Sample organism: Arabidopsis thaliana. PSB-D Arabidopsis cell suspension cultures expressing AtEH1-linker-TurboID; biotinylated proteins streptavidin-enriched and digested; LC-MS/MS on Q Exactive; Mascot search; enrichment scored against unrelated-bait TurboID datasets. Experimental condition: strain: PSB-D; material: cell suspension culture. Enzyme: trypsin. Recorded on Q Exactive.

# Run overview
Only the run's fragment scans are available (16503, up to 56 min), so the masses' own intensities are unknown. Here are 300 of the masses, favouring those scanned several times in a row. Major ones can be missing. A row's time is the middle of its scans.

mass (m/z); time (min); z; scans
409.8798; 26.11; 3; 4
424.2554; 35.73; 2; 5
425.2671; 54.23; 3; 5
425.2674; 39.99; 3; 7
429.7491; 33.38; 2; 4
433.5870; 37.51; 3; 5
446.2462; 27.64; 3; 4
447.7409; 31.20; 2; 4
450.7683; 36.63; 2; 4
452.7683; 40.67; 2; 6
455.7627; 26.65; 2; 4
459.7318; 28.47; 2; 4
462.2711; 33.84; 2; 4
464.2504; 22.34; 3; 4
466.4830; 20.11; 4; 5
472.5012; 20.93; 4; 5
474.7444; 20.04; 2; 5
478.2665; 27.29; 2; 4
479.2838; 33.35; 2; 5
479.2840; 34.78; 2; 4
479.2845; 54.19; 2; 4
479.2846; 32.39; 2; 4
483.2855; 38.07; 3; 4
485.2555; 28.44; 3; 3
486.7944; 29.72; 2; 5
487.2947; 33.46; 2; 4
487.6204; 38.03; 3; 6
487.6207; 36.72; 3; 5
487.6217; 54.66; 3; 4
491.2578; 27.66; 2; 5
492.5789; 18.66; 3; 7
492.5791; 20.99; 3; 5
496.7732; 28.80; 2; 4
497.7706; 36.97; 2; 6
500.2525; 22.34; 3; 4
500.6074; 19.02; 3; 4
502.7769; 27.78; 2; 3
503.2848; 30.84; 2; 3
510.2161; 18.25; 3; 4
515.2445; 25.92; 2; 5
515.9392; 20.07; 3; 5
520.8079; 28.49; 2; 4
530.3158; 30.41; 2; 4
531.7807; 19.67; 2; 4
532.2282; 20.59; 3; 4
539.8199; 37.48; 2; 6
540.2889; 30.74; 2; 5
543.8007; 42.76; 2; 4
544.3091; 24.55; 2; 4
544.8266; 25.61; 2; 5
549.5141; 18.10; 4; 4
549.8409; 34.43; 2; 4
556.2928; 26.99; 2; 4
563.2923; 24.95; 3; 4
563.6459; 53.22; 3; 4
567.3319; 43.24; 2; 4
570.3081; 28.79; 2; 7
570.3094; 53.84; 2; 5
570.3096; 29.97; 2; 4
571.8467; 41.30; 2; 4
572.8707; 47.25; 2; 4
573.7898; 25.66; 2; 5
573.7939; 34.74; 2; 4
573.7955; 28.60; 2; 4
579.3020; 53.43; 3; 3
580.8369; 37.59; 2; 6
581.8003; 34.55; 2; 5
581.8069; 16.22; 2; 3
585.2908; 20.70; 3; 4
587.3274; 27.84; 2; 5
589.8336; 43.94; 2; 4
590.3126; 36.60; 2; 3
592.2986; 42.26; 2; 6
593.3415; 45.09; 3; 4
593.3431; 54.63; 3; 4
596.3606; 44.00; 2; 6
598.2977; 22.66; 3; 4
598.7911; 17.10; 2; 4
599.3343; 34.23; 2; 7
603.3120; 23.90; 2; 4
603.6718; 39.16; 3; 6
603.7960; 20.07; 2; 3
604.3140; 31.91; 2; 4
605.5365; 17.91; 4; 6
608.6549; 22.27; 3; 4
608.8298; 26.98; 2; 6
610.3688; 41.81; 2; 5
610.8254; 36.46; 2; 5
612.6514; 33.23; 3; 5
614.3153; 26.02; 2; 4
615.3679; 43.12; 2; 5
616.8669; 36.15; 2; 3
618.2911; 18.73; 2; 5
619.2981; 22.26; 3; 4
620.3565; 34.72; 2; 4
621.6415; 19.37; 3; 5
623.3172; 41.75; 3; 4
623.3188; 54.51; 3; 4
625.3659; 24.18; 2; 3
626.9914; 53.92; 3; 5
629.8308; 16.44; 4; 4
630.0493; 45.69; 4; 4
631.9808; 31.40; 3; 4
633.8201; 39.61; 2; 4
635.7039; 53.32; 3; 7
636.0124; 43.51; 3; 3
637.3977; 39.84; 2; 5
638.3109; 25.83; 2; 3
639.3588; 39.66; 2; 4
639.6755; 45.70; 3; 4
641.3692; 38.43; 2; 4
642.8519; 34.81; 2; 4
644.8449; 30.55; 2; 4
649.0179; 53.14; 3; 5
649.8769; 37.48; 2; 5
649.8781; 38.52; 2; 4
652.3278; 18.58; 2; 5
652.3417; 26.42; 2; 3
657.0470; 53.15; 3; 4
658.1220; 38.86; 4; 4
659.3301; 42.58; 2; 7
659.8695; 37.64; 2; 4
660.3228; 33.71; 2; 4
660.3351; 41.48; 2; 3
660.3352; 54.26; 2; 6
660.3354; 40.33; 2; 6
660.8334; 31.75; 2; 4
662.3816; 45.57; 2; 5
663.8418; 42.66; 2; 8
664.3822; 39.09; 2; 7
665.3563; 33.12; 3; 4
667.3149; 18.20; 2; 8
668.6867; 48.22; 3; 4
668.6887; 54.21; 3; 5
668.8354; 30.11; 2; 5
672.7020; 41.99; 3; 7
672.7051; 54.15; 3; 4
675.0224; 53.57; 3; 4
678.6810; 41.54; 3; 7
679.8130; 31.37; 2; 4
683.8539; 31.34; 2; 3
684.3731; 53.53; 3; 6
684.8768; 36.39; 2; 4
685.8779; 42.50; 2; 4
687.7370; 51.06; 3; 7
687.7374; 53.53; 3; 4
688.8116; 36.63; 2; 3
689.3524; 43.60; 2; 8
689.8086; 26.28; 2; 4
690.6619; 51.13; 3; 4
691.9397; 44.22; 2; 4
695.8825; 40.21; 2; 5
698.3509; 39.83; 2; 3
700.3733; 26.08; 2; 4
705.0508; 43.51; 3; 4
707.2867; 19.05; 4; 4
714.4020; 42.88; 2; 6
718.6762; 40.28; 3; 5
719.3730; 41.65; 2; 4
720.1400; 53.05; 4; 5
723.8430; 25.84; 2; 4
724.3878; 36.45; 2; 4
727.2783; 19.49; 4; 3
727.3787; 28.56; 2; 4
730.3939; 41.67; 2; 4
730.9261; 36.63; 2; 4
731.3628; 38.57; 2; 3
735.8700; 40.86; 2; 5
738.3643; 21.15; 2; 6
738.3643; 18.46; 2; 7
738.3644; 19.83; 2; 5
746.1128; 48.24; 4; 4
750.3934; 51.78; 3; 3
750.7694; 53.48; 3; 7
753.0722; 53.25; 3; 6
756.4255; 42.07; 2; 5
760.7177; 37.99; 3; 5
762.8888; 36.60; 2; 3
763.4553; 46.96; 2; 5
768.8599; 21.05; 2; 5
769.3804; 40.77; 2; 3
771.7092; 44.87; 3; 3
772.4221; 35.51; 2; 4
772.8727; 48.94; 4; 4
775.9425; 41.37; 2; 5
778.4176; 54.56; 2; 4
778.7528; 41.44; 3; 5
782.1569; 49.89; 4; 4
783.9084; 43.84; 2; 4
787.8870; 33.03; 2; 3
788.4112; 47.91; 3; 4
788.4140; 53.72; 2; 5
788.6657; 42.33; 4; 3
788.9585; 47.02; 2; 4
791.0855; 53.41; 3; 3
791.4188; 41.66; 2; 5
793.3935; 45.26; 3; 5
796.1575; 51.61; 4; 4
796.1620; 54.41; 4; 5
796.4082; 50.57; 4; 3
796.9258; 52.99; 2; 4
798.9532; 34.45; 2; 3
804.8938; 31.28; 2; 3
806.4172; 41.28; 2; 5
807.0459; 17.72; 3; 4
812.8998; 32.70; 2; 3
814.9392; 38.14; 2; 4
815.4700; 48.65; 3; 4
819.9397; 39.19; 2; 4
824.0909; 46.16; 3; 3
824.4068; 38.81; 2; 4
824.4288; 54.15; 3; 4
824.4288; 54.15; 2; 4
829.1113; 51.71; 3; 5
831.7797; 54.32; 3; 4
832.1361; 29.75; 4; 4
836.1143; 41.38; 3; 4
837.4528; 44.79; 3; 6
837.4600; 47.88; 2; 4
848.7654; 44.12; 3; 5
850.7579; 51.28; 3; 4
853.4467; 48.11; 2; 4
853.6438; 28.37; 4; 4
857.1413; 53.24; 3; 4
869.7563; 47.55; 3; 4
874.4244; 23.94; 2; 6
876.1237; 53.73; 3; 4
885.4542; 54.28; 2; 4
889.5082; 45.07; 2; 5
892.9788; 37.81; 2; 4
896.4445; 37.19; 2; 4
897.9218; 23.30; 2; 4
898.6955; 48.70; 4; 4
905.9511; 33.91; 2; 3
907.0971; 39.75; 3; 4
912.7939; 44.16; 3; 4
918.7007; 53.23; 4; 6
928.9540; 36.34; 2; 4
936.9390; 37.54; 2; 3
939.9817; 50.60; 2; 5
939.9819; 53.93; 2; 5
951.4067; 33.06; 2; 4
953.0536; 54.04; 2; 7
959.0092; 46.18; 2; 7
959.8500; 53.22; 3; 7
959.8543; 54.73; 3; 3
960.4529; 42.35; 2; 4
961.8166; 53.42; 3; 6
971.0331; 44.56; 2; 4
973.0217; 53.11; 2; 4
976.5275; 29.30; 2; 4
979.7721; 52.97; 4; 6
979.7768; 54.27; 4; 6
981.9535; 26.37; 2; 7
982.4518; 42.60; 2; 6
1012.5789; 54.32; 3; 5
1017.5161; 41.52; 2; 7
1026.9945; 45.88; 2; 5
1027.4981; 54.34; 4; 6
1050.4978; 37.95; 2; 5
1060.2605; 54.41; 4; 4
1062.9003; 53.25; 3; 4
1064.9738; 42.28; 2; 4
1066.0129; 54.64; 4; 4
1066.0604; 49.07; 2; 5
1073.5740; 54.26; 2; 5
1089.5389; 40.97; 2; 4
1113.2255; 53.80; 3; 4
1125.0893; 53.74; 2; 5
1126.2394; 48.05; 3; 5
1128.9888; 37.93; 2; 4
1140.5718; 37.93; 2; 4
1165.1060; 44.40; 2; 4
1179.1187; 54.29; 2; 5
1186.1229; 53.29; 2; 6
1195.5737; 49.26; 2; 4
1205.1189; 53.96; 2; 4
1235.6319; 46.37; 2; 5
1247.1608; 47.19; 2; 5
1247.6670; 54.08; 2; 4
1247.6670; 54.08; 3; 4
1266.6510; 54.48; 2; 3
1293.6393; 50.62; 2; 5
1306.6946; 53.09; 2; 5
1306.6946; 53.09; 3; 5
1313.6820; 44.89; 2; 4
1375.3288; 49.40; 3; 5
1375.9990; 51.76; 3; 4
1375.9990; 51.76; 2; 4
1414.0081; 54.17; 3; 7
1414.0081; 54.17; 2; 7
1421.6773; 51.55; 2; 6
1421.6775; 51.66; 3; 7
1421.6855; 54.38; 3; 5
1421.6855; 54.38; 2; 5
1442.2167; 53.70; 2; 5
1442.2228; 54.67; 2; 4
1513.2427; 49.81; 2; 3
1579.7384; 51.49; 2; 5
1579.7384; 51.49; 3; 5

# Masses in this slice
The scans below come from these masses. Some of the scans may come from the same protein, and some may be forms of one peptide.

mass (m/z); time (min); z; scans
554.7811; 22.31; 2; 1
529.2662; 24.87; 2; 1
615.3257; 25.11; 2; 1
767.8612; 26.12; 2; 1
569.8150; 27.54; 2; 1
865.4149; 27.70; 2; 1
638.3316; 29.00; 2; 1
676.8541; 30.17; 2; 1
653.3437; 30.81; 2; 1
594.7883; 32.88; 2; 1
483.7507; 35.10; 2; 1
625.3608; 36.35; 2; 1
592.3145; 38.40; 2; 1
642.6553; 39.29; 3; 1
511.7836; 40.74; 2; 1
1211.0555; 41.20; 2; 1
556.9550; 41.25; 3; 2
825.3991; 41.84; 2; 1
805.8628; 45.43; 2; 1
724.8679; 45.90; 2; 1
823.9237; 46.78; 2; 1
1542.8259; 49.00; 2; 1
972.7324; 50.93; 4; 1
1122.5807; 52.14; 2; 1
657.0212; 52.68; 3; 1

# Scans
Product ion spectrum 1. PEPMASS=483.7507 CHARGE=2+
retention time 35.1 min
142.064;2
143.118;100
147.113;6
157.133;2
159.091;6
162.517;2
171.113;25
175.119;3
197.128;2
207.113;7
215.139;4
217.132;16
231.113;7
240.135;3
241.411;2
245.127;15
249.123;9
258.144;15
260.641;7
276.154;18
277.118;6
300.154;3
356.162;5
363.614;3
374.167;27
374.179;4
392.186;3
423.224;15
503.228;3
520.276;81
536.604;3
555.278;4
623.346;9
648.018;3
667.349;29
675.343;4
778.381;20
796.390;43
Fragment assignments: 147.11 (y1), 276.15 (y2), 423.22 (y3), 520.28 (y4), 260.64 (y4++), 667.35 (y5), 796.39 (y6), 171.11 (b2), 300.15 (b3), 258.14 (y2-H2O), 778.38 (y6-H2O), 143.12 (a2), 217.13 (internal FP-CO), 245.13 (internal FP), 249.12 (internal EF-CO), 277.12 (internal EF)
Proposed sequence: GIEFPFEK (very high)

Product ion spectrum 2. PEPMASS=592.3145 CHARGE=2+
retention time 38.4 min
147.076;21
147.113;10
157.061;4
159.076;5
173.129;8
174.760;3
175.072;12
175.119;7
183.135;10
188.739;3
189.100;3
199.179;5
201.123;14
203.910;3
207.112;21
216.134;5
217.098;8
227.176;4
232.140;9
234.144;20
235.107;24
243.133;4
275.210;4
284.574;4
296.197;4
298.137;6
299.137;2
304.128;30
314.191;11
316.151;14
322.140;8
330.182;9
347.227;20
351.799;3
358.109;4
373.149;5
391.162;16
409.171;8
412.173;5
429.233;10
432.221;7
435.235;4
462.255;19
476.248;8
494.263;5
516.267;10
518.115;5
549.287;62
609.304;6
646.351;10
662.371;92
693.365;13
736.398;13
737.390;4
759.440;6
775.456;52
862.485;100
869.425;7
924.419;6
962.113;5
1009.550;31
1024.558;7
Fragment assignments: 147.11 (y1), 234.14 (y2), 347.23 (y3), 462.26 (y4), 549.29 (y5), 662.37 (y6), 775.46 (y7), 862.49 (y8), 1009.55 (y9), 175.07 (b2), 322.14 (b3), 409.17 (b4), 216.13 (y2-H2O), 157.06 (b2-H2O), 304.13 (b3-H2O), 391.16 (b4-H2O), 147.08 (a2), 173.13 (internal SL-CO), 199.18 (internal LL-CO), 201.12 (internal SL), 207.11 (internal SF-CO), 217.10 (internal SF-H2O), 227.18 (internal LL), 235.11 (internal SF), 298.14 (internal LSD-H2O), 316.15 (internal LSD), 429.23 (internal LLSD)
Proposed sequence: SSFSLLSDLSK (very high)

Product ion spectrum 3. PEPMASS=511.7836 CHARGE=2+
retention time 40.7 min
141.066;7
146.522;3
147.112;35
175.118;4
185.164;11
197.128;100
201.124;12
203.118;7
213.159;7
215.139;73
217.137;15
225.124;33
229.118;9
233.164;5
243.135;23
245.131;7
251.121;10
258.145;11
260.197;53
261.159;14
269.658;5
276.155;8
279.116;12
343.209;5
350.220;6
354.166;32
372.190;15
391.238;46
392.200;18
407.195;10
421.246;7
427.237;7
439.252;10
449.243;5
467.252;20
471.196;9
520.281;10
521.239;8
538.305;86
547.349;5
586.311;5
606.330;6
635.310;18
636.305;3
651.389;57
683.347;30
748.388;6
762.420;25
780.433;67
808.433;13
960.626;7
Fragment assignments: 147.11 (y1), 260.20 (y2), 391.24 (y3), 538.31 (y4), 269.66 (y4++), 651.39 (y5), 780.43 (y6), 243.14 (b2), 762.42 (y6-H2O), 225.12 (b2-H2O), 354.17 (b3-H2O), 467.25 (b4-H2O), 215.14 (a2), 217.14 (internal ML-CO), 233.16 (internal LF-CO), 245.13 (internal ML), 251.12 (internal FM-CO), 261.16 (internal LF), 279.12 (internal FM), 392.20 (internal LFM), 521.24 (internal ELFM)
Proposed sequence: ELELFMLK (very high)
Probable second peptide in the scan: VIHGFEVLDIMEK, 3+, precursor 510.61. Ions: 213.16 (b2), 276.16 (y2), 350.22 (b3), 407.20 (y3), 520.28 (y4), 635.31 (y5), 683.35 (b6), 748.39 (y6)

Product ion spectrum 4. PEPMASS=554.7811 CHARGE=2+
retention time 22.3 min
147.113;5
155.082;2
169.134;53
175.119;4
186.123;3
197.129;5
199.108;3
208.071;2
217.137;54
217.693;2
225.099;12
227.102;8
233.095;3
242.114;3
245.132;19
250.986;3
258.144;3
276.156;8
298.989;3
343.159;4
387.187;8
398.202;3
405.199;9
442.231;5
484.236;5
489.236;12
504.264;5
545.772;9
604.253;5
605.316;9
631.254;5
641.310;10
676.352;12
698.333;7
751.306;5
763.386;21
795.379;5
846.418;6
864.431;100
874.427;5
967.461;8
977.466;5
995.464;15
Fragment assignments: 147.11 (y1), 276.16 (y2), 405.20 (y3), 504.26 (y4), 605.32 (y5), 676.35 (y6), 763.39 (y7), 864.43 (y8), 995.46 (y9), 245.13 (b2), 258.14 (y2-H2O), 387.19 (y3-H2O), 846.42 (y8-H2O), 977.47 (y9-H2O), 489.24 (y9-H2O++), 217.14 (a2), 545.77 (precursor-H2O++), 233.10 (internal MT)
Proposed sequence: LMTSATVEEK (very high)

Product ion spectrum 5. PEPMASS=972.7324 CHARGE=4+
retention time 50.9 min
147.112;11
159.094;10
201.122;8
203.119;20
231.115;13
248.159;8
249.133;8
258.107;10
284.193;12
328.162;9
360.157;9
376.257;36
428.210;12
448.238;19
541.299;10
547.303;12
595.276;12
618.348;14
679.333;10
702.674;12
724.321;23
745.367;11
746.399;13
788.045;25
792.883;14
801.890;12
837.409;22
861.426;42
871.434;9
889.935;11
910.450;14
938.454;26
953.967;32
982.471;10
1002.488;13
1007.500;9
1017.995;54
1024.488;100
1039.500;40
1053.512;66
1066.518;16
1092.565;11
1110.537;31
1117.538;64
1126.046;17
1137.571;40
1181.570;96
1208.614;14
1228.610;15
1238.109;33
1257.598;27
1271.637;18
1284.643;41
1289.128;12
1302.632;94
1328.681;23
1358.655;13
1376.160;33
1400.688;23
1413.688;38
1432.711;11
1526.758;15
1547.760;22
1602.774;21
Fragment assignments: 147.11 (y1), 248.16 (y2), 448.24 (y4), 547.30 (y5), 618.35 (y6), 746.40 (y7), 861.43 (y8), 1024.49 (y9), 1137.57 (y10), 1284.64 (y11), 1413.69 (y12), 1526.76 (y13), 231.12 (b2), 360.16 (b3), 889.94 (b16++), 953.97 (b17++), 1018.00 (b18++), 1053.51 (b19++), 702.67 (b19+++), 1117.54 (b20++), 745.37 (b20+++), 1181.57 (b21++), 788.05 (b21+++), 1238.11 (b22++), 1302.63 (b23++), 1376.16 (b24++), 1432.71 (b25++), 1271.64 (y22-H2O++), 203.12 (a2), 328.16 (internal QQA), 428.21 (internal QAVE)
Proposed sequence: MVEMSALNHLMATHVLQQAQQIEFLYDQAVEATK (very high)

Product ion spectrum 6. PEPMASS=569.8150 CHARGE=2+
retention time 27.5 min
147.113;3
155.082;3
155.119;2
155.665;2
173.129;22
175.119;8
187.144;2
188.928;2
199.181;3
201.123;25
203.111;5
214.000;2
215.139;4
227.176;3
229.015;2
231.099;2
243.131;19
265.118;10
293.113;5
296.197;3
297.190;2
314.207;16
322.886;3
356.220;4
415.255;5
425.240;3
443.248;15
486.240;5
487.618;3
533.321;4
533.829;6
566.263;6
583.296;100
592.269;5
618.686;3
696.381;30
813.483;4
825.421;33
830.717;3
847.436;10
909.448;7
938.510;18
Fragment assignments: 175.12 (y1), 486.24 (y4), 583.30 (y5), 696.38 (y6), 825.42 (y7), 938.51 (y8), 201.12 (b2), 314.21 (b3), 443.25 (b4), 566.26 (y5-NH3), 296.20 (b3-H2O), 425.24 (b4-H2O), 173.13 (a2), 415.26 (a4), 199.18 (internal LL-CO), 227.18 (internal LL), 356.22 (internal LLE)
Proposed sequence: SLLEIPSSHR (very high)

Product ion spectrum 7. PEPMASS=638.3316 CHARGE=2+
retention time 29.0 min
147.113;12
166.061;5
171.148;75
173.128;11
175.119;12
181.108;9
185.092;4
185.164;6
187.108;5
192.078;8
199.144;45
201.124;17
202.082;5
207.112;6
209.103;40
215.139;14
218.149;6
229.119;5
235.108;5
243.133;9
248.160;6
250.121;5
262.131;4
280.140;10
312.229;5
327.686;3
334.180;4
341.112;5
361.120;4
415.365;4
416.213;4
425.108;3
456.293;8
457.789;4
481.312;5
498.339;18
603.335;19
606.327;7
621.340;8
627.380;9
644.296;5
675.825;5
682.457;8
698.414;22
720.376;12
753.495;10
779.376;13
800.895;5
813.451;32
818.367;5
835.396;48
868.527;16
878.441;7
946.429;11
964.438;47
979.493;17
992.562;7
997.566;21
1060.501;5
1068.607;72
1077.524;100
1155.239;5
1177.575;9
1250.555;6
Fragment assignments: 147.11 (y1), 248.16 (y2), 606.33 (y5), 720.38 (y6), 835.40 (y7), 964.44 (y8), 1077.52 (y9), 199.14 (b2), 312.23 (b3), 818.37 (y7-NH3), 946.43 (y8-H2O), 1060.50 (y9-NH3), 171.15 (a2), 215.14 (internal LT), 243.13 (internal LE), 361.12 (internal DNM)
Proposed sequence: VVLEDNMNLTK (very high)

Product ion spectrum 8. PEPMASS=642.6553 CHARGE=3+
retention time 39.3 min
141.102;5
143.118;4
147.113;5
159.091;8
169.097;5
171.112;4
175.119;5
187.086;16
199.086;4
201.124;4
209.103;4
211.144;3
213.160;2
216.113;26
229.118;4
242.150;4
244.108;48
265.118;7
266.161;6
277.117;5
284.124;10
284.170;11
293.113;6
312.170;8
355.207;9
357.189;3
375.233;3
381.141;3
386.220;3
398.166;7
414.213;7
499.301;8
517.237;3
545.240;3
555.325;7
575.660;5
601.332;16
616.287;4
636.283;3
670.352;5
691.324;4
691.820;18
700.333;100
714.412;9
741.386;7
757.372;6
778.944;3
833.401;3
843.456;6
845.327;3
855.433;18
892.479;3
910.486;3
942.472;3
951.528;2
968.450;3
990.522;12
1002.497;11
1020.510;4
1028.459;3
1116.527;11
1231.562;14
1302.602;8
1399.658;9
Fragment assignments: 147.11 (y1), 284.17 (y2), 355.21 (y3), 555.33 (y5), 670.35 (y6), 741.39 (y7), 855.43 (y8), 1002.50 (y9), 1116.53 (y10), 1231.56 (y11), 616.29 (y11++), 1302.60 (y12), 1399.66 (y13), 700.33 (y13++), 244.11 (b2), 357.19 (b3), 414.21 (b4), 266.16 (y2-H2O), 691.32 (y13-H2O++), 691.82 (y13-NH3++), 216.11 (a2), 386.22 (a4), 141.10 (internal PA-CO), 143.12 (internal LG-CO), 169.10 (internal PA), 171.11 (internal LG), 201.12 (internal SI), 209.10 (internal AH), 211.14 (internal LP), 284.12 (internal PAD), 398.17 (internal PADN), 159.09 (imm(W))
Proposed sequence: GWLGLPADNFNADSIAHK (very high)
Probable second peptide in the scan: YEFELPELSR, 2+, precursor 641.82. Ions: 175.12 (y1), 293.11 (b2), 375.23 (y3), 601.33 (y5), 714.41 (y6), 843.46 (y7), 990.52 (y8)

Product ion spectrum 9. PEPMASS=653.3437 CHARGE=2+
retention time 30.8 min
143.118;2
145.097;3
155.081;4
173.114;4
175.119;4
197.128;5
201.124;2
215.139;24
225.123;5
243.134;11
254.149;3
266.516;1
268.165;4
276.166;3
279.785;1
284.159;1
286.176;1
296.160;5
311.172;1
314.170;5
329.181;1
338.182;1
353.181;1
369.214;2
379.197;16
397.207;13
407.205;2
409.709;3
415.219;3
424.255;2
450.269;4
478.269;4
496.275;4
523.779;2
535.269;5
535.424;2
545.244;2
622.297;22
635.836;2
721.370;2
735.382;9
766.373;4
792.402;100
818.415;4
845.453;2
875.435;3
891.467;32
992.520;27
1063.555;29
Fragment assignments: 175.12 (y1), 276.17 (y2), 407.21 (y3), 535.27 (y4), 622.30 (y5), 735.38 (y6), 792.40 (y7), 891.47 (y8), 992.52 (y9), 1063.56 (y10), 243.13 (b2), 314.17 (b3), 415.22 (b4), 225.12 (b2-H2O), 296.16 (b3-H2O), 397.21 (b4-H2O), 496.28 (b5-H2O), 215.14 (a2), 286.18 (a3), 201.12 (internal TV), 311.17 (internal LSQ-H2O), 329.18 (internal LSQ)
Proposed sequence: ELATVGLSQMTR (very high)

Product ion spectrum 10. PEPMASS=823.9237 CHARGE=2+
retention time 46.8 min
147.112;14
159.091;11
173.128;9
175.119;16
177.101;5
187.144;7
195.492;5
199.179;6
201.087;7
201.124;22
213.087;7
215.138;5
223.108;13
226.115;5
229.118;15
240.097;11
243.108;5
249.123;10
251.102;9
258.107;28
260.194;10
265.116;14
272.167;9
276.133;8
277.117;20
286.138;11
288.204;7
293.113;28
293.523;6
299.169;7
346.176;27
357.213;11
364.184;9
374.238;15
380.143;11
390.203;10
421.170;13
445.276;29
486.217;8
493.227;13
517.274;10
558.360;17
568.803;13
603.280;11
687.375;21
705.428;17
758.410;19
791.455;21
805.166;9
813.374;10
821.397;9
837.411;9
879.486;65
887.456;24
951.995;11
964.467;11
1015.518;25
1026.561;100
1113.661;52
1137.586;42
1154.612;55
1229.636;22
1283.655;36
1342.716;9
Fragment assignments: 147.11 (y1), 260.19 (y2), 374.24 (y3), 445.28 (y4), 558.36 (y5), 705.43 (y6), 879.49 (y8), 1026.56 (y9), 1154.61 (y10), 1283.66 (y11), 201.12 (b2), 364.18 (b3), 493.23 (b4), 357.21 (y3-NH3), 1137.59 (y10-NH3), 568.80 (y10-H2O++), 346.18 (b3-H2O), 603.28 (b5-H2O), 173.13 (a2), 223.11 (internal SY-CO), 240.10 (internal EQ-H2O), 251.10 (internal SY), 258.11 (internal EQ), 265.12 (internal YE-CO), 276.13 (internal QF), 293.11 (internal YE), 299.17 (internal LAN), 380.14 (internal SYE), 421.17 (internal YEQ)
Proposed sequence: LSYEQFSSFLANIK (very high)
Probable second peptide in the scan: VEESVVNQGWITLQEAGINLDR, 3+, precursor 824.09. Ions: 175.12 (y1), 229.12 (b2), 517.27 (y4), 687.38 (y6), 758.41 (y7), 887.46 (y8), 1015.52 (y9), 1229.64 (y11)

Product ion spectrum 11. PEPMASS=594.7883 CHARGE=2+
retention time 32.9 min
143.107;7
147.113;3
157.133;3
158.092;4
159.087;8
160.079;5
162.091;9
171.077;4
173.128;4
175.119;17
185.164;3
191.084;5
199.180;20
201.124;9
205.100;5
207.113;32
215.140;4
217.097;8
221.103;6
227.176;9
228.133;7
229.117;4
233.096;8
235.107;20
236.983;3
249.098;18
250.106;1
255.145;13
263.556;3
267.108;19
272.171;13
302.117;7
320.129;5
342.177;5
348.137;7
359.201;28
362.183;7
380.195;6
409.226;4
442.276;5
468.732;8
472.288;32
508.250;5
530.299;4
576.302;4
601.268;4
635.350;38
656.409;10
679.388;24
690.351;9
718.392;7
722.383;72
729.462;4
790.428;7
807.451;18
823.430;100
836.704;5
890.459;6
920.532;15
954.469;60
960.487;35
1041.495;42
Fragment assignments: 175.12 (y1), 272.17 (y2), 359.20 (y3), 472.29 (y4), 635.35 (y5), 722.38 (y6), 823.43 (y7), 954.47 (y8), 1041.50 (y9), 235.11 (b2), 158.09 (y1-NH3), 255.15 (y2-NH3), 342.18 (y3-NH3), 468.73 (y8-H2O++), 217.10 (b2-H2O), 348.14 (b3-H2O), 207.11 (a2), 173.13 (internal IS-CO), 201.12 (internal IS), 205.10 (internal MT-CO), 233.10 (internal MT), 302.12 (internal SMT-H2O), 320.13 (internal SMT)
Proposed sequence: FSMTSYISPR (very high)

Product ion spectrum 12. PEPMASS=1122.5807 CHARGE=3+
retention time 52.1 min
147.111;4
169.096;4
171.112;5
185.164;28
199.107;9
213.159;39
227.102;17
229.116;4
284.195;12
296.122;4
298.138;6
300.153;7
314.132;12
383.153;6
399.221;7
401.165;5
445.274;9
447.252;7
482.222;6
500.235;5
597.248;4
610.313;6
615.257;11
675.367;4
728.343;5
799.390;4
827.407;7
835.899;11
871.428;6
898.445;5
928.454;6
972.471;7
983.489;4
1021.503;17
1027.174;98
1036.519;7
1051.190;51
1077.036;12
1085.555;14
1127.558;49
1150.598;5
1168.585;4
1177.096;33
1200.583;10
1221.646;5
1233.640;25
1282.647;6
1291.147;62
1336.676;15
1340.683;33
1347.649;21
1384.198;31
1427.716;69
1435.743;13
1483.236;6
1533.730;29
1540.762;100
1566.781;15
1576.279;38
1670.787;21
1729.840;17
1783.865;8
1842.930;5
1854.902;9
Fragment assignments: 147.11 (y1), 447.25 (y4), 610.31 (y5), 871.43 (y7), 972.47 (y8), 1085.56 (y9), 1200.58 (y10), 1347.65 (y11), 1533.73 (y12), 1670.79 (y13), 835.90 (y13++), 1783.87 (y14), 1854.90 (y15), 1077.04 (y18++), 1127.56 (y19++), 1177.10 (y20++), 1233.64 (y21++), 1291.15 (y22++), 1340.68 (y23++), 1384.20 (y24++), 1427.72 (y25++), 1540.76 (y27++), 1576.28 (y28++), 1051.19 (y28+++), 213.16 (b2), 284.20 (b3), 898.45 (b9), 1168.59 (y20-NH3++), 1282.65 (y22-NH3++), 1483.24 (y26-H2O++), 185.16 (a2), 169.10 (internal AP), 171.11 (internal VA), 199.11 (internal PE-CO), 227.10 (internal PE), 229.12 (internal DL), 296.12 (internal PES-H2O), 298.14 (internal APE), 314.13 (internal PES), 401.17 (internal PESS), 500.24 (internal PESSV), 615.26 (internal PESSVD)
Proposed sequence: LVAPESSVDLVTVAQALHWFDLTNFYSNVK via the M+2 peak (very high)

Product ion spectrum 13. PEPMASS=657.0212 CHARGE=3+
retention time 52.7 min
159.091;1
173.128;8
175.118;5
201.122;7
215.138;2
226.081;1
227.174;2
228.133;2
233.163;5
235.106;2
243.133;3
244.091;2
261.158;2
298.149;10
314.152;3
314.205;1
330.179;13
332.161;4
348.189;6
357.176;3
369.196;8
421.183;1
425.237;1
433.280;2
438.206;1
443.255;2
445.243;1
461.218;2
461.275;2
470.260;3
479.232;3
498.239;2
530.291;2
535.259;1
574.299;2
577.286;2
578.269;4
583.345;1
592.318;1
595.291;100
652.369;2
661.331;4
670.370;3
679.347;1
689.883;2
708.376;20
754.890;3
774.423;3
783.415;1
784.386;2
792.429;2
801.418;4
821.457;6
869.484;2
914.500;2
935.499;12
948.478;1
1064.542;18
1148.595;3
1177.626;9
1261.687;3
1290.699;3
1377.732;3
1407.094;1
Fragment assignments: 175.12 (y1), 369.20 (y3), 498.24 (y4), 595.29 (y5), 298.15 (y5++), 708.38 (y6), 821.46 (y7), 935.50 (y8), 1064.54 (y9), 1177.63 (y10), 1290.70 (y11), 1377.73 (y12), 754.89 (y13++), 201.12 (b2), 348.19 (b3), 461.28 (b4), 592.32 (b5), 679.35 (b6), 792.43 (b7), 1148.60 (b10), 1261.69 (b11), 577.29 (y5-H2O), 578.27 (y5-NH3), 330.18 (b3-H2O), 574.30 (b5-H2O), 661.33 (b6-H2O), 774.42 (b7-H2O), 173.13 (a2), 433.28 (a4), 215.14 (internal LE-CO), 226.08 (internal EN-H2O), 227.17 (internal LL), 228.13 (internal NL), 233.16 (internal FI-CO), 235.11 (internal SF), 243.13 (internal LE), 244.09 (internal EN), 261.16 (internal FI), 314.15 (internal IMS-H2O), 314.21 (internal SLL), 332.16 (internal IMS), 357.18 (internal LEN), 421.18 (internal PEGH), 445.24 (internal IMSL), 470.26 (internal LLEN), 479.23 (internal SFIM)
Proposed sequence: LSFIMSLLENLIPEGHR (very high)

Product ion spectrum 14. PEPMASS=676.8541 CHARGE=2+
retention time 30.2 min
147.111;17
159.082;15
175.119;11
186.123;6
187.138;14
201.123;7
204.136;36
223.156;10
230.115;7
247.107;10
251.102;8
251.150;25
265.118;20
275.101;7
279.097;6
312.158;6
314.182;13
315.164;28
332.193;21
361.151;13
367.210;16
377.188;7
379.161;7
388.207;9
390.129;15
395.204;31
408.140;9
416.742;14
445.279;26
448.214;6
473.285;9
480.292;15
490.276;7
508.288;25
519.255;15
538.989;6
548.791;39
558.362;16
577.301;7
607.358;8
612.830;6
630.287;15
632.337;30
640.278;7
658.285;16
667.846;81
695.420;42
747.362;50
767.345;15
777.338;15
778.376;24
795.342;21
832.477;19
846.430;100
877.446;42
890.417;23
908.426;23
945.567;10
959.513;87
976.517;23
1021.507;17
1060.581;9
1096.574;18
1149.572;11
Fragment assignments: 147.11 (y1), 204.14 (y2), 332.19 (y3), 445.28 (y4), 558.36 (y5), 695.42 (y6), 832.48 (y7), 416.74 (y7++), 945.57 (y8), 473.29 (y8++), 1060.58 (y9), 408.14 (b3), 658.29 (b5), 795.34 (b6), 908.43 (b7), 1021.51 (b8), 1149.57 (b9), 186.12 (y2-H2O), 314.18 (y3-H2O), 315.16 (y3-NH3), 275.10 (b2-H2O), 390.13 (b3-H2O), 640.28 (b5-H2O), 777.34 (b6-H2O), 890.42 (b7-H2O), 265.12 (a2), 630.29 (a5), 767.35 (a6), 667.85 (precursor-H2O++), 223.16 (internal LH-CO), 251.15 (internal LH), 279.10 (internal YD), 388.21 (internal LHH)
Proposed sequence: EYDLHHILQGK (very high)
Probable second peptide in the scan: YSQVVSNALDMK, 2+, precursor 677.84. Ions: 251.10 (b2), 379.16 (b3), 577.30 (b5), 778.38 (b7), 877.45 (y8), 976.52 (y9)

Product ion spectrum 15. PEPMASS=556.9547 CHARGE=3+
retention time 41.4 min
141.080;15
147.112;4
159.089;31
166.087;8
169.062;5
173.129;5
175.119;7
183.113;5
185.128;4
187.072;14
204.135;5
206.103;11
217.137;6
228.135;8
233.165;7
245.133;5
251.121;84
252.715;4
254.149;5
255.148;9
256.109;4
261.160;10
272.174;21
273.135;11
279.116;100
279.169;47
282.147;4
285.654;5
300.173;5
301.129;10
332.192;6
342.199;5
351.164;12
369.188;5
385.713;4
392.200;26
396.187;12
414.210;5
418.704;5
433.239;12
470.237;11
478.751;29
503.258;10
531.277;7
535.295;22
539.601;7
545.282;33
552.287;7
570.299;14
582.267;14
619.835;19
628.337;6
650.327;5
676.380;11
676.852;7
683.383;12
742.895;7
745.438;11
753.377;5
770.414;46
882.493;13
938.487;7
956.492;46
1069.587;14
Fragment assignments: 147.11 (y1), 204.14 (y2), 332.19 (y3), 433.24 (y4), 570.30 (y5), 285.65 (y5++), 683.38 (y6), 342.20 (y6++), 770.41 (y7), 385.71 (y7++), 956.49 (y8), 478.75 (y8++), 1069.59 (y9), 535.30 (y9++), 628.34 (y10++), 187.07 (b2), 552.29 (y5-H2O), 753.38 (y7-NH3), 938.49 (y8-H2O), 470.24 (y8-NH3++), 676.85 (y11-NH3++), 169.06 (b2-H2O), 282.15 (b3-H2O), 396.19 (b4-H2O), 582.27 (b5-H2O), 159.09 (imm(W))
Proposed sequence: EGLNWLWSLHTQGK (very high)

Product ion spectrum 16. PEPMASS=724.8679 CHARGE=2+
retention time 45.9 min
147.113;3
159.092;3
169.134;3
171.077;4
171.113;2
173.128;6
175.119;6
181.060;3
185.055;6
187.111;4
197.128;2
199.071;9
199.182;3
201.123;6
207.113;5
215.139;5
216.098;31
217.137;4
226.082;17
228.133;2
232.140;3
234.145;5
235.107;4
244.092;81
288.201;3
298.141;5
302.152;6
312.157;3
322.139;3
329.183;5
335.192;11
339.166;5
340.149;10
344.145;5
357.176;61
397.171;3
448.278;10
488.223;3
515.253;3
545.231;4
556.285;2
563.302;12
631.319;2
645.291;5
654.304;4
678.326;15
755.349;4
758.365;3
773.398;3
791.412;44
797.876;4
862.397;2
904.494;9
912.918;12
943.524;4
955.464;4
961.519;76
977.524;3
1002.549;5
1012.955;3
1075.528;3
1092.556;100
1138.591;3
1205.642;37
Fragment assignments: 147.11 (y1), 234.15 (y2), 335.19 (y3), 448.28 (y4), 563.30 (y5), 678.33 (y6), 791.41 (y7), 904.49 (y8), 961.52 (y9), 1092.56 (y10), 1205.64 (y11), 244.09 (b2), 357.18 (b3), 545.23 (b5), 773.40 (y7-H2O), 1075.53 (y10-NH3), 226.08 (b2-H2O), 339.17 (b3-H2O), 340.15 (b3-NH3), 216.10 (a2), 329.18 (a3), 171.11 (internal GI), 197.13 (internal LT-H2O), 215.14 (internal LT), 302.15 (internal IMG), 344.15 (internal LDD)
Proposed sequence: NEIMGILDDLTSK (very high)

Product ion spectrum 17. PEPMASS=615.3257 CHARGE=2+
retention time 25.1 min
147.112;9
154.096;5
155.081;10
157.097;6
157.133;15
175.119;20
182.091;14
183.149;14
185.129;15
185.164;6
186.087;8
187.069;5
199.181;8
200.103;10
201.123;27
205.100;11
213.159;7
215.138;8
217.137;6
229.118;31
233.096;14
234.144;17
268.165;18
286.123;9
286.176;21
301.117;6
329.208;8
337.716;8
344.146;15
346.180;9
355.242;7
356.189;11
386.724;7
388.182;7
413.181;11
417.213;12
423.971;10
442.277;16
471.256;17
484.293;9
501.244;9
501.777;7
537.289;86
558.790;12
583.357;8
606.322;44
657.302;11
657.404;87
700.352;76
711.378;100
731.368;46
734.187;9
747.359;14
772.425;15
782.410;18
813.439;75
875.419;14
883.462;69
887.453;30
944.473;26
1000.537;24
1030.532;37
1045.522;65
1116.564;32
Fragment assignments: 175.12 (y1), 537.29 (y4), 700.35 (y5), 813.44 (y6), 944.47 (y7), 1045.52 (y8), 1116.56 (y9), 558.79 (y9++), 185.13 (b2), 286.18 (b3), 417.21 (b4), 268.17 (b3-H2O), 157.13 (a2), 606.32 (precursor-H2O++), 346.18 (internal TML)
Proposed sequence: IATMLYPHQR (very high)

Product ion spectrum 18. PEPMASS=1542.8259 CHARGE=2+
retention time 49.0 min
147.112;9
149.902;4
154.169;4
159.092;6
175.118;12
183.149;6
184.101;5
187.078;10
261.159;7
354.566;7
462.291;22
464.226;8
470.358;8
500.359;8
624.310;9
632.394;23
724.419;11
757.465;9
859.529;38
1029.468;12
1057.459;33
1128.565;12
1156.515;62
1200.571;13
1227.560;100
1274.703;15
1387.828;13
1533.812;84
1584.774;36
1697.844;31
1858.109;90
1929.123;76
Fragment assignments: 147.11 (y1), 462.29 (y4), 632.39 (y6), 859.53 (y9), 1387.83 (y14), 1858.11 (y18), 1929.12 (y19), 1057.46 (b9), 1156.52 (b10), 1227.56 (b11), 1584.77 (b14), 1697.84 (b15), 1029.47 (a9), 1533.81 (precursor-H2O++), 261.16 (internal IF)
Proposed sequence: TVEEFQEGHVAPIFLLTSQVGGLGLTLTK (high)

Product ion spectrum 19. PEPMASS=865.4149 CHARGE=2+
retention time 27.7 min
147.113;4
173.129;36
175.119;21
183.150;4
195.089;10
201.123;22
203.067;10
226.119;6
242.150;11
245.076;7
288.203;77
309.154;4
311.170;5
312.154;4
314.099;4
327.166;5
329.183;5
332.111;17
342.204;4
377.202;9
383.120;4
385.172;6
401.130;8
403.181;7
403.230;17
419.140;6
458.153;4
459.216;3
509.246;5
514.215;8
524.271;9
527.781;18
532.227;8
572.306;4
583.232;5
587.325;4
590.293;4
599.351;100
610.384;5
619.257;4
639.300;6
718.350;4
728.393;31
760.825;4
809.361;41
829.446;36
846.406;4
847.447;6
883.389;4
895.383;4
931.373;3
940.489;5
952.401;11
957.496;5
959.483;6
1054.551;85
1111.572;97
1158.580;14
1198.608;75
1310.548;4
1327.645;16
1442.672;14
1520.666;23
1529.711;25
Fragment assignments: 175.12 (y1), 288.20 (y2), 403.23 (y3), 599.35 (y5), 728.39 (y6), 829.45 (y7), 957.50 (y8), 1054.55 (y9), 527.78 (y9++), 1111.57 (y10), 1198.61 (y11), 1327.65 (y12), 1442.67 (y13), 1529.71 (y14), 201.12 (b2), 403.18 (b4), 532.23 (b5), 619.26 (b6), 385.17 (b4-H2O), 514.22 (b5-H2O), 883.39 (b9-H2O), 173.13 (a2), 203.07 (internal SD), 226.12 (internal PQ), 245.08 (internal DE), 309.15 (internal PQT-H2O), 312.15 (internal PVD), 314.10 (internal SDE-H2O), 327.17 (internal PQT), 332.11 (internal SDE), 419.14 (internal SDES)
Proposed sequence: SLSDESGPQTEPVDIR (very high)

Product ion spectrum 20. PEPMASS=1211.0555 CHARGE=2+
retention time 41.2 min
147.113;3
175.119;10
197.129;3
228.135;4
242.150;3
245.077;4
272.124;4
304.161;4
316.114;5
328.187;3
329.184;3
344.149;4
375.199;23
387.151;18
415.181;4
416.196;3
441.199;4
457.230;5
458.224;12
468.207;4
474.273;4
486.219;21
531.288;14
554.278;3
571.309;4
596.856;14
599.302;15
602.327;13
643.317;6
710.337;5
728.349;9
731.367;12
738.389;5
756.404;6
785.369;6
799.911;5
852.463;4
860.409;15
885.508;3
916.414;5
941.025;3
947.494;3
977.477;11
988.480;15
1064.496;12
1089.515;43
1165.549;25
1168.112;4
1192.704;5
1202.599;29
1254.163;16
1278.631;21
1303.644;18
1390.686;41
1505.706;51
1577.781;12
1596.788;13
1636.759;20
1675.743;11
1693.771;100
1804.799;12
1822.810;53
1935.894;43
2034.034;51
Fragment assignments: 175.12 (y1), 304.16 (y2), 375.20 (y3), 531.29 (y5), 602.33 (y6), 731.37 (y7), 860.41 (y8), 1089.52 (y10), 1202.60 (y11), 1303.64 (y12), 1390.69 (y13), 1505.71 (y14), 1636.76 (y15), 1693.77 (y16), 1822.81 (y17), 1935.89 (y18), 272.12 (b3), 387.15 (b4), 486.22 (b5), 599.30 (b6), 728.35 (b7), 785.37 (b8), 916.41 (b9), 643.32 (y12-H2O++), 1675.74 (y16-H2O), 1804.80 (y17-H2O), 468.21 (b5-H2O), 710.34 (b7-H2O), 458.22 (a5), 571.31 (a6), 228.14 (internal AGV), 245.08 (internal ED), 316.11 (internal AED), 328.19 (internal DVL), 415.18 (internal AEDV), 457.23 (internal EDVL)
Proposed sequence: AAEDVLEGMDSTLTQEEAGVAER (very high)

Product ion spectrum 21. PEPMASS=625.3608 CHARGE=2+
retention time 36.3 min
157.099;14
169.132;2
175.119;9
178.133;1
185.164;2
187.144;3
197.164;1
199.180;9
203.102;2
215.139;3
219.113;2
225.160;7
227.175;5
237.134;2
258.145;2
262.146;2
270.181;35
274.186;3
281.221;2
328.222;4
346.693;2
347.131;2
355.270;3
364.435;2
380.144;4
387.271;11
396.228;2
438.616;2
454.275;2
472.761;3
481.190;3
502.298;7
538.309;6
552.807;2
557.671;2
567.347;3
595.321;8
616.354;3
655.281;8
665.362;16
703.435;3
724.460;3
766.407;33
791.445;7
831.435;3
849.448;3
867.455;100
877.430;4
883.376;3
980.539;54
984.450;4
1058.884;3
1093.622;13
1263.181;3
Fragment assignments: 175.12 (y1), 274.19 (y2), 387.27 (y3), 502.30 (y4), 665.36 (y5), 766.41 (y6), 867.46 (y7), 980.54 (y8), 1093.62 (y9), 157.10 (b2), 270.18 (b3), 849.45 (y7-H2O), 538.31 (y9-H2O++), 567.35 (b6-H2O), 616.35 (precursor-H2O++), 187.14 (internal LT-CO), 199.18 (internal LL-CO), 203.10 (internal TT), 215.14 (internal LT), 227.18 (internal LL), 328.22 (internal LLT), 380.14 (internal TYD), 481.19 (internal TTYD)
Proposed sequence: GVLLTTYDIVR (very high)

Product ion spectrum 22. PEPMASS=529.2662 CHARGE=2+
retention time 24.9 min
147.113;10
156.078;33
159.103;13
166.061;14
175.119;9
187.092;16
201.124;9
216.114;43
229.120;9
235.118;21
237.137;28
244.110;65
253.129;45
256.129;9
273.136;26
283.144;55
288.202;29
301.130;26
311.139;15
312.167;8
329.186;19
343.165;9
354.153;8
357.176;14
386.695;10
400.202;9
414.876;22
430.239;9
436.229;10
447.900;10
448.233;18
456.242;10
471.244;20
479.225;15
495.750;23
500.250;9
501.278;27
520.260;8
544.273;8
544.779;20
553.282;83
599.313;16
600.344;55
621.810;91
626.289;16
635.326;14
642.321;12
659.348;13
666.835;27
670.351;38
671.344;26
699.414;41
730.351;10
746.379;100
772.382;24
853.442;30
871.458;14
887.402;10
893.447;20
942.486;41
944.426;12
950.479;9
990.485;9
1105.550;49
Fragment assignments: 175.12 (y1), 288.20 (y2), 659.35 (y5), 746.38 (y6), 893.45 (y7), 311.14 (b2), 642.32 (y5-NH3), 283.14 (a2)
Proposed sequence: YFSQQDLR via the M+1 peak (high)

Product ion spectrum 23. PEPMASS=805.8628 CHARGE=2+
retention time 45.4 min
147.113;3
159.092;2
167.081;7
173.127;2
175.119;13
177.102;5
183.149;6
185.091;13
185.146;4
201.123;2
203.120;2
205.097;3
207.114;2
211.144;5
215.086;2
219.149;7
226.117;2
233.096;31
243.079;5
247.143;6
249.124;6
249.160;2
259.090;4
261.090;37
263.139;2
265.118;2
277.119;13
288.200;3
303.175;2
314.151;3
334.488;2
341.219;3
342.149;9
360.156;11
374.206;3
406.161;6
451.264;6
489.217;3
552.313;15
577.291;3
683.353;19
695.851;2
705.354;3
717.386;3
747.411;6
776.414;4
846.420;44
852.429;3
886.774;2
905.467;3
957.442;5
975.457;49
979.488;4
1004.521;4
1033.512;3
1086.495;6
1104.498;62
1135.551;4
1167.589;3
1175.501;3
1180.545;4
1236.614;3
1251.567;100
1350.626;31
Fragment assignments: 175.12 (y1), 288.20 (y2), 451.26 (y3), 552.31 (y4), 683.35 (y5), 846.42 (y6), 975.46 (y7), 1104.50 (y8), 1251.57 (y9), 1350.63 (y10), 261.09 (b2), 360.16 (b3), 957.44 (y7-H2O), 1086.50 (y8-H2O), 243.08 (b2-H2O), 342.15 (b3-H2O), 489.22 (b4-H2O), 233.10 (a2), 219.15 (internal VF-CO), 247.14 (internal VF), 249.12 (internal FE-CO), 259.09 (internal EE), 265.12 (internal TY), 277.12 (internal FE), 406.16 (internal FEE)
Proposed sequence: EMVFEEYMTYLR (very high)

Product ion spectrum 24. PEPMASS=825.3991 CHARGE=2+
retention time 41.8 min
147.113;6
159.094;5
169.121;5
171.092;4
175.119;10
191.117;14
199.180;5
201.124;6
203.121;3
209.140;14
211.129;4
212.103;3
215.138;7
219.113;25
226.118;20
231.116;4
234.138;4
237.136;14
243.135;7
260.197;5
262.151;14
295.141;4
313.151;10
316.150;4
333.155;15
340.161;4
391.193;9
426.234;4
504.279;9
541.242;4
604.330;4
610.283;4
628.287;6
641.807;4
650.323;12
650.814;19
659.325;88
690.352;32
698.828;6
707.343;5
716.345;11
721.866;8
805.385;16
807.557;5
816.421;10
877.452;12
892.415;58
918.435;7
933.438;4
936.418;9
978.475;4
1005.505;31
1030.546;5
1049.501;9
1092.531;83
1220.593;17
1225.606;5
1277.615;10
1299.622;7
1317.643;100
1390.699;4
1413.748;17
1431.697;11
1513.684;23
Fragment assignments: 175.12 (y1), 262.15 (y2), 391.19 (y3), 504.28 (y4), 690.35 (y5), 805.39 (y6), 892.42 (y7), 1005.51 (y8), 1092.53 (y9), 1220.59 (y10), 1317.64 (y11), 659.33 (y11++), 1431.70 (y12), 716.35 (y12++), 219.11 (b2), 333.16 (b3), 1299.62 (y11-H2O), 650.32 (y11-H2O++), 650.81 (y11-NH3++), 707.34 (y12-H2O++), 541.24 (b5-NH3), 191.12 (a2), 201.12 (internal SL), 212.10 (internal NP), 215.14 (internal LE-CO), 226.12 (internal PQ), 243.14 (internal LE), 295.14 (internal PQS-H2O), 313.15 (internal PQS), 316.15 (internal LSD), 340.16 (internal NPQ), 426.23 (internal PQSL), 159.09 (imm(W))
Proposed sequence: FANPQSLSDWLESR (very high)
Probable second peptide in the scan: HVENNNDLLLDLIK, 2+, precursor 825.45. Ions: 147.11 (y1), 237.14 (b2), 260.20 (y2), 936.42 (b8), 1049.50 (b9), 1277.62 (b11), 1390.70 (b12), 1413.75 (y12)

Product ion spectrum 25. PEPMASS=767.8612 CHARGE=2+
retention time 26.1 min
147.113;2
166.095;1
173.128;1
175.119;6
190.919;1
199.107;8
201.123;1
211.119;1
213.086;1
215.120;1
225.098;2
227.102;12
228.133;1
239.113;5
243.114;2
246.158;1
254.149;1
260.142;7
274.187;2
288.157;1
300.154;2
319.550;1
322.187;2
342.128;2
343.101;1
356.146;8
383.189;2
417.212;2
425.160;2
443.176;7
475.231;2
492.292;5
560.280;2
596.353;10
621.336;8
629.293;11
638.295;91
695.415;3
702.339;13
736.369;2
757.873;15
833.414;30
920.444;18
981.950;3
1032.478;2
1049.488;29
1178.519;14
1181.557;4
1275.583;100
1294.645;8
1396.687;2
Fragment assignments: 175.12 (y1), 322.19 (y2), 492.29 (y4), 621.34 (y5), 833.41 (y7), 417.21 (y7++), 920.44 (y8), 1049.49 (y9), 1275.58 (y11), 638.30 (y11++), 702.34 (y12++), 260.14 (b2), 629.29 (y11-H2O++), 243.11 (b2-NH3), 199.11 (internal PE-CO), 213.09 (internal PD), 227.10 (internal PE), 300.15 (internal EAV), 342.13 (internal PDE), 356.15 (internal PEE), 443.18 (internal PEES)
Proposed sequence: MKPEESPDEAVFR (very high)

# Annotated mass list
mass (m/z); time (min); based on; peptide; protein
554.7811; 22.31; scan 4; LMTSATVEEK; CHR24
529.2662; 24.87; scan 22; YFSQQDLR via the M+1 peak; CHR24
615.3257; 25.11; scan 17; IATMLYPHQR; CHR24
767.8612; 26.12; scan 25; MKPEESPDEAVFR; Uncharacterized protein (A0A654G3Z0)
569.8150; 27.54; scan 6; SLLEIPSSHR; CHR24
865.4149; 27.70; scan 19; SLSDESGPQTEPVDIR; hypothetical protein (A0A178W1A5)
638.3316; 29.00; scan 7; VVLEDNMNLTK; hypothetical protein (A0A178W1A5)
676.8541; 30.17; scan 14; EYDLHHILQGK; CHR24
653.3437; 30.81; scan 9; ELATVGLSQMTR; CHR24
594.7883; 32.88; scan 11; FSMTSYISPR; hypothetical protein (A0A178W1A5)
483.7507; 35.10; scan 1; GIEFPFEK; hypothetical protein (A0A178VRY6)
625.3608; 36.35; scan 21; GVLLTTYDIVR; a variant or close relative of CHR24
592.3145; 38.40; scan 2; SSFSLLSDLSK; CHR24
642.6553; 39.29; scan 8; GWLGLPADNFNADSIAHK; SYP81
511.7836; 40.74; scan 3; ELELFMLK; SYP81
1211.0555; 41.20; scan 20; AAEDVLEGMDSTLTQEEAGVAER; CHR24
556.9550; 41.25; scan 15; EGLNWLWSLHTQGK; CHR24
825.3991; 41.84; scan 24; FANPQSLSDWLESR; Uncharacterized protein (A0A654G3Z0)
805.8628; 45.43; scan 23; EMVFEEYMTYLR; hypothetical protein (A0A178VRY6)
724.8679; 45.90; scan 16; NEIMGILDDLTSK; CHR24
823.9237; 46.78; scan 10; LSYEQFSSFLANIK; hypothetical protein (A0A178W1A5)
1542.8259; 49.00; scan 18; TVEEFQEGHVAPIFLLTSQVGGLGLTLTK; CHR24
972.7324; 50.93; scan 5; MVEMSALNHLMATHVLQQAQQIEFLYDQAVEATK; SYP81
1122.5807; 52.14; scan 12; LVAPESSVDLVTVAQALHWFDLTNFYSNVK via the M+2 peak; hypothetical protein (A0A178VRY6)
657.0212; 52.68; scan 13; LSFIMSLLENLIPEGHR; CHR24

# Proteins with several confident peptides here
- Scans 1, 12 and 23: 3 peptides of hypothetical protein (At2g41380, A0A178VRY6). These scans cover residues 94-123, 176-183 and 204-215 of its 269 residues.
- Scans 2, 4, 6, 9, 13, 14, 15, 16, 17, 18, 20, 21 and 22: 13 peptides of Protein CHROMATIN REMODELING 24 (CHR24, Q8W103) or of its close relatives.
- Scans 3, 5 and 8: 3 peptides of Syntaxin-81 (SYP81, P59277). These scans cover residues 60-67, 117-134 and 236-269 of its 310 residues.
- Scans 7, 10, 11 and 19: 4 peptides of hypothetical protein (At1g16520, A0A178W1A5). These scans cover residues 85-95, 124-139, 184-193 and 272-285 of its 325 residues.
- Scans 24 and 25: 2 peptides of Uncharacterized protein (At5g24460, A0A654G3Z0). These scans cover residues 88-101 and 181-193 of its 300 residues.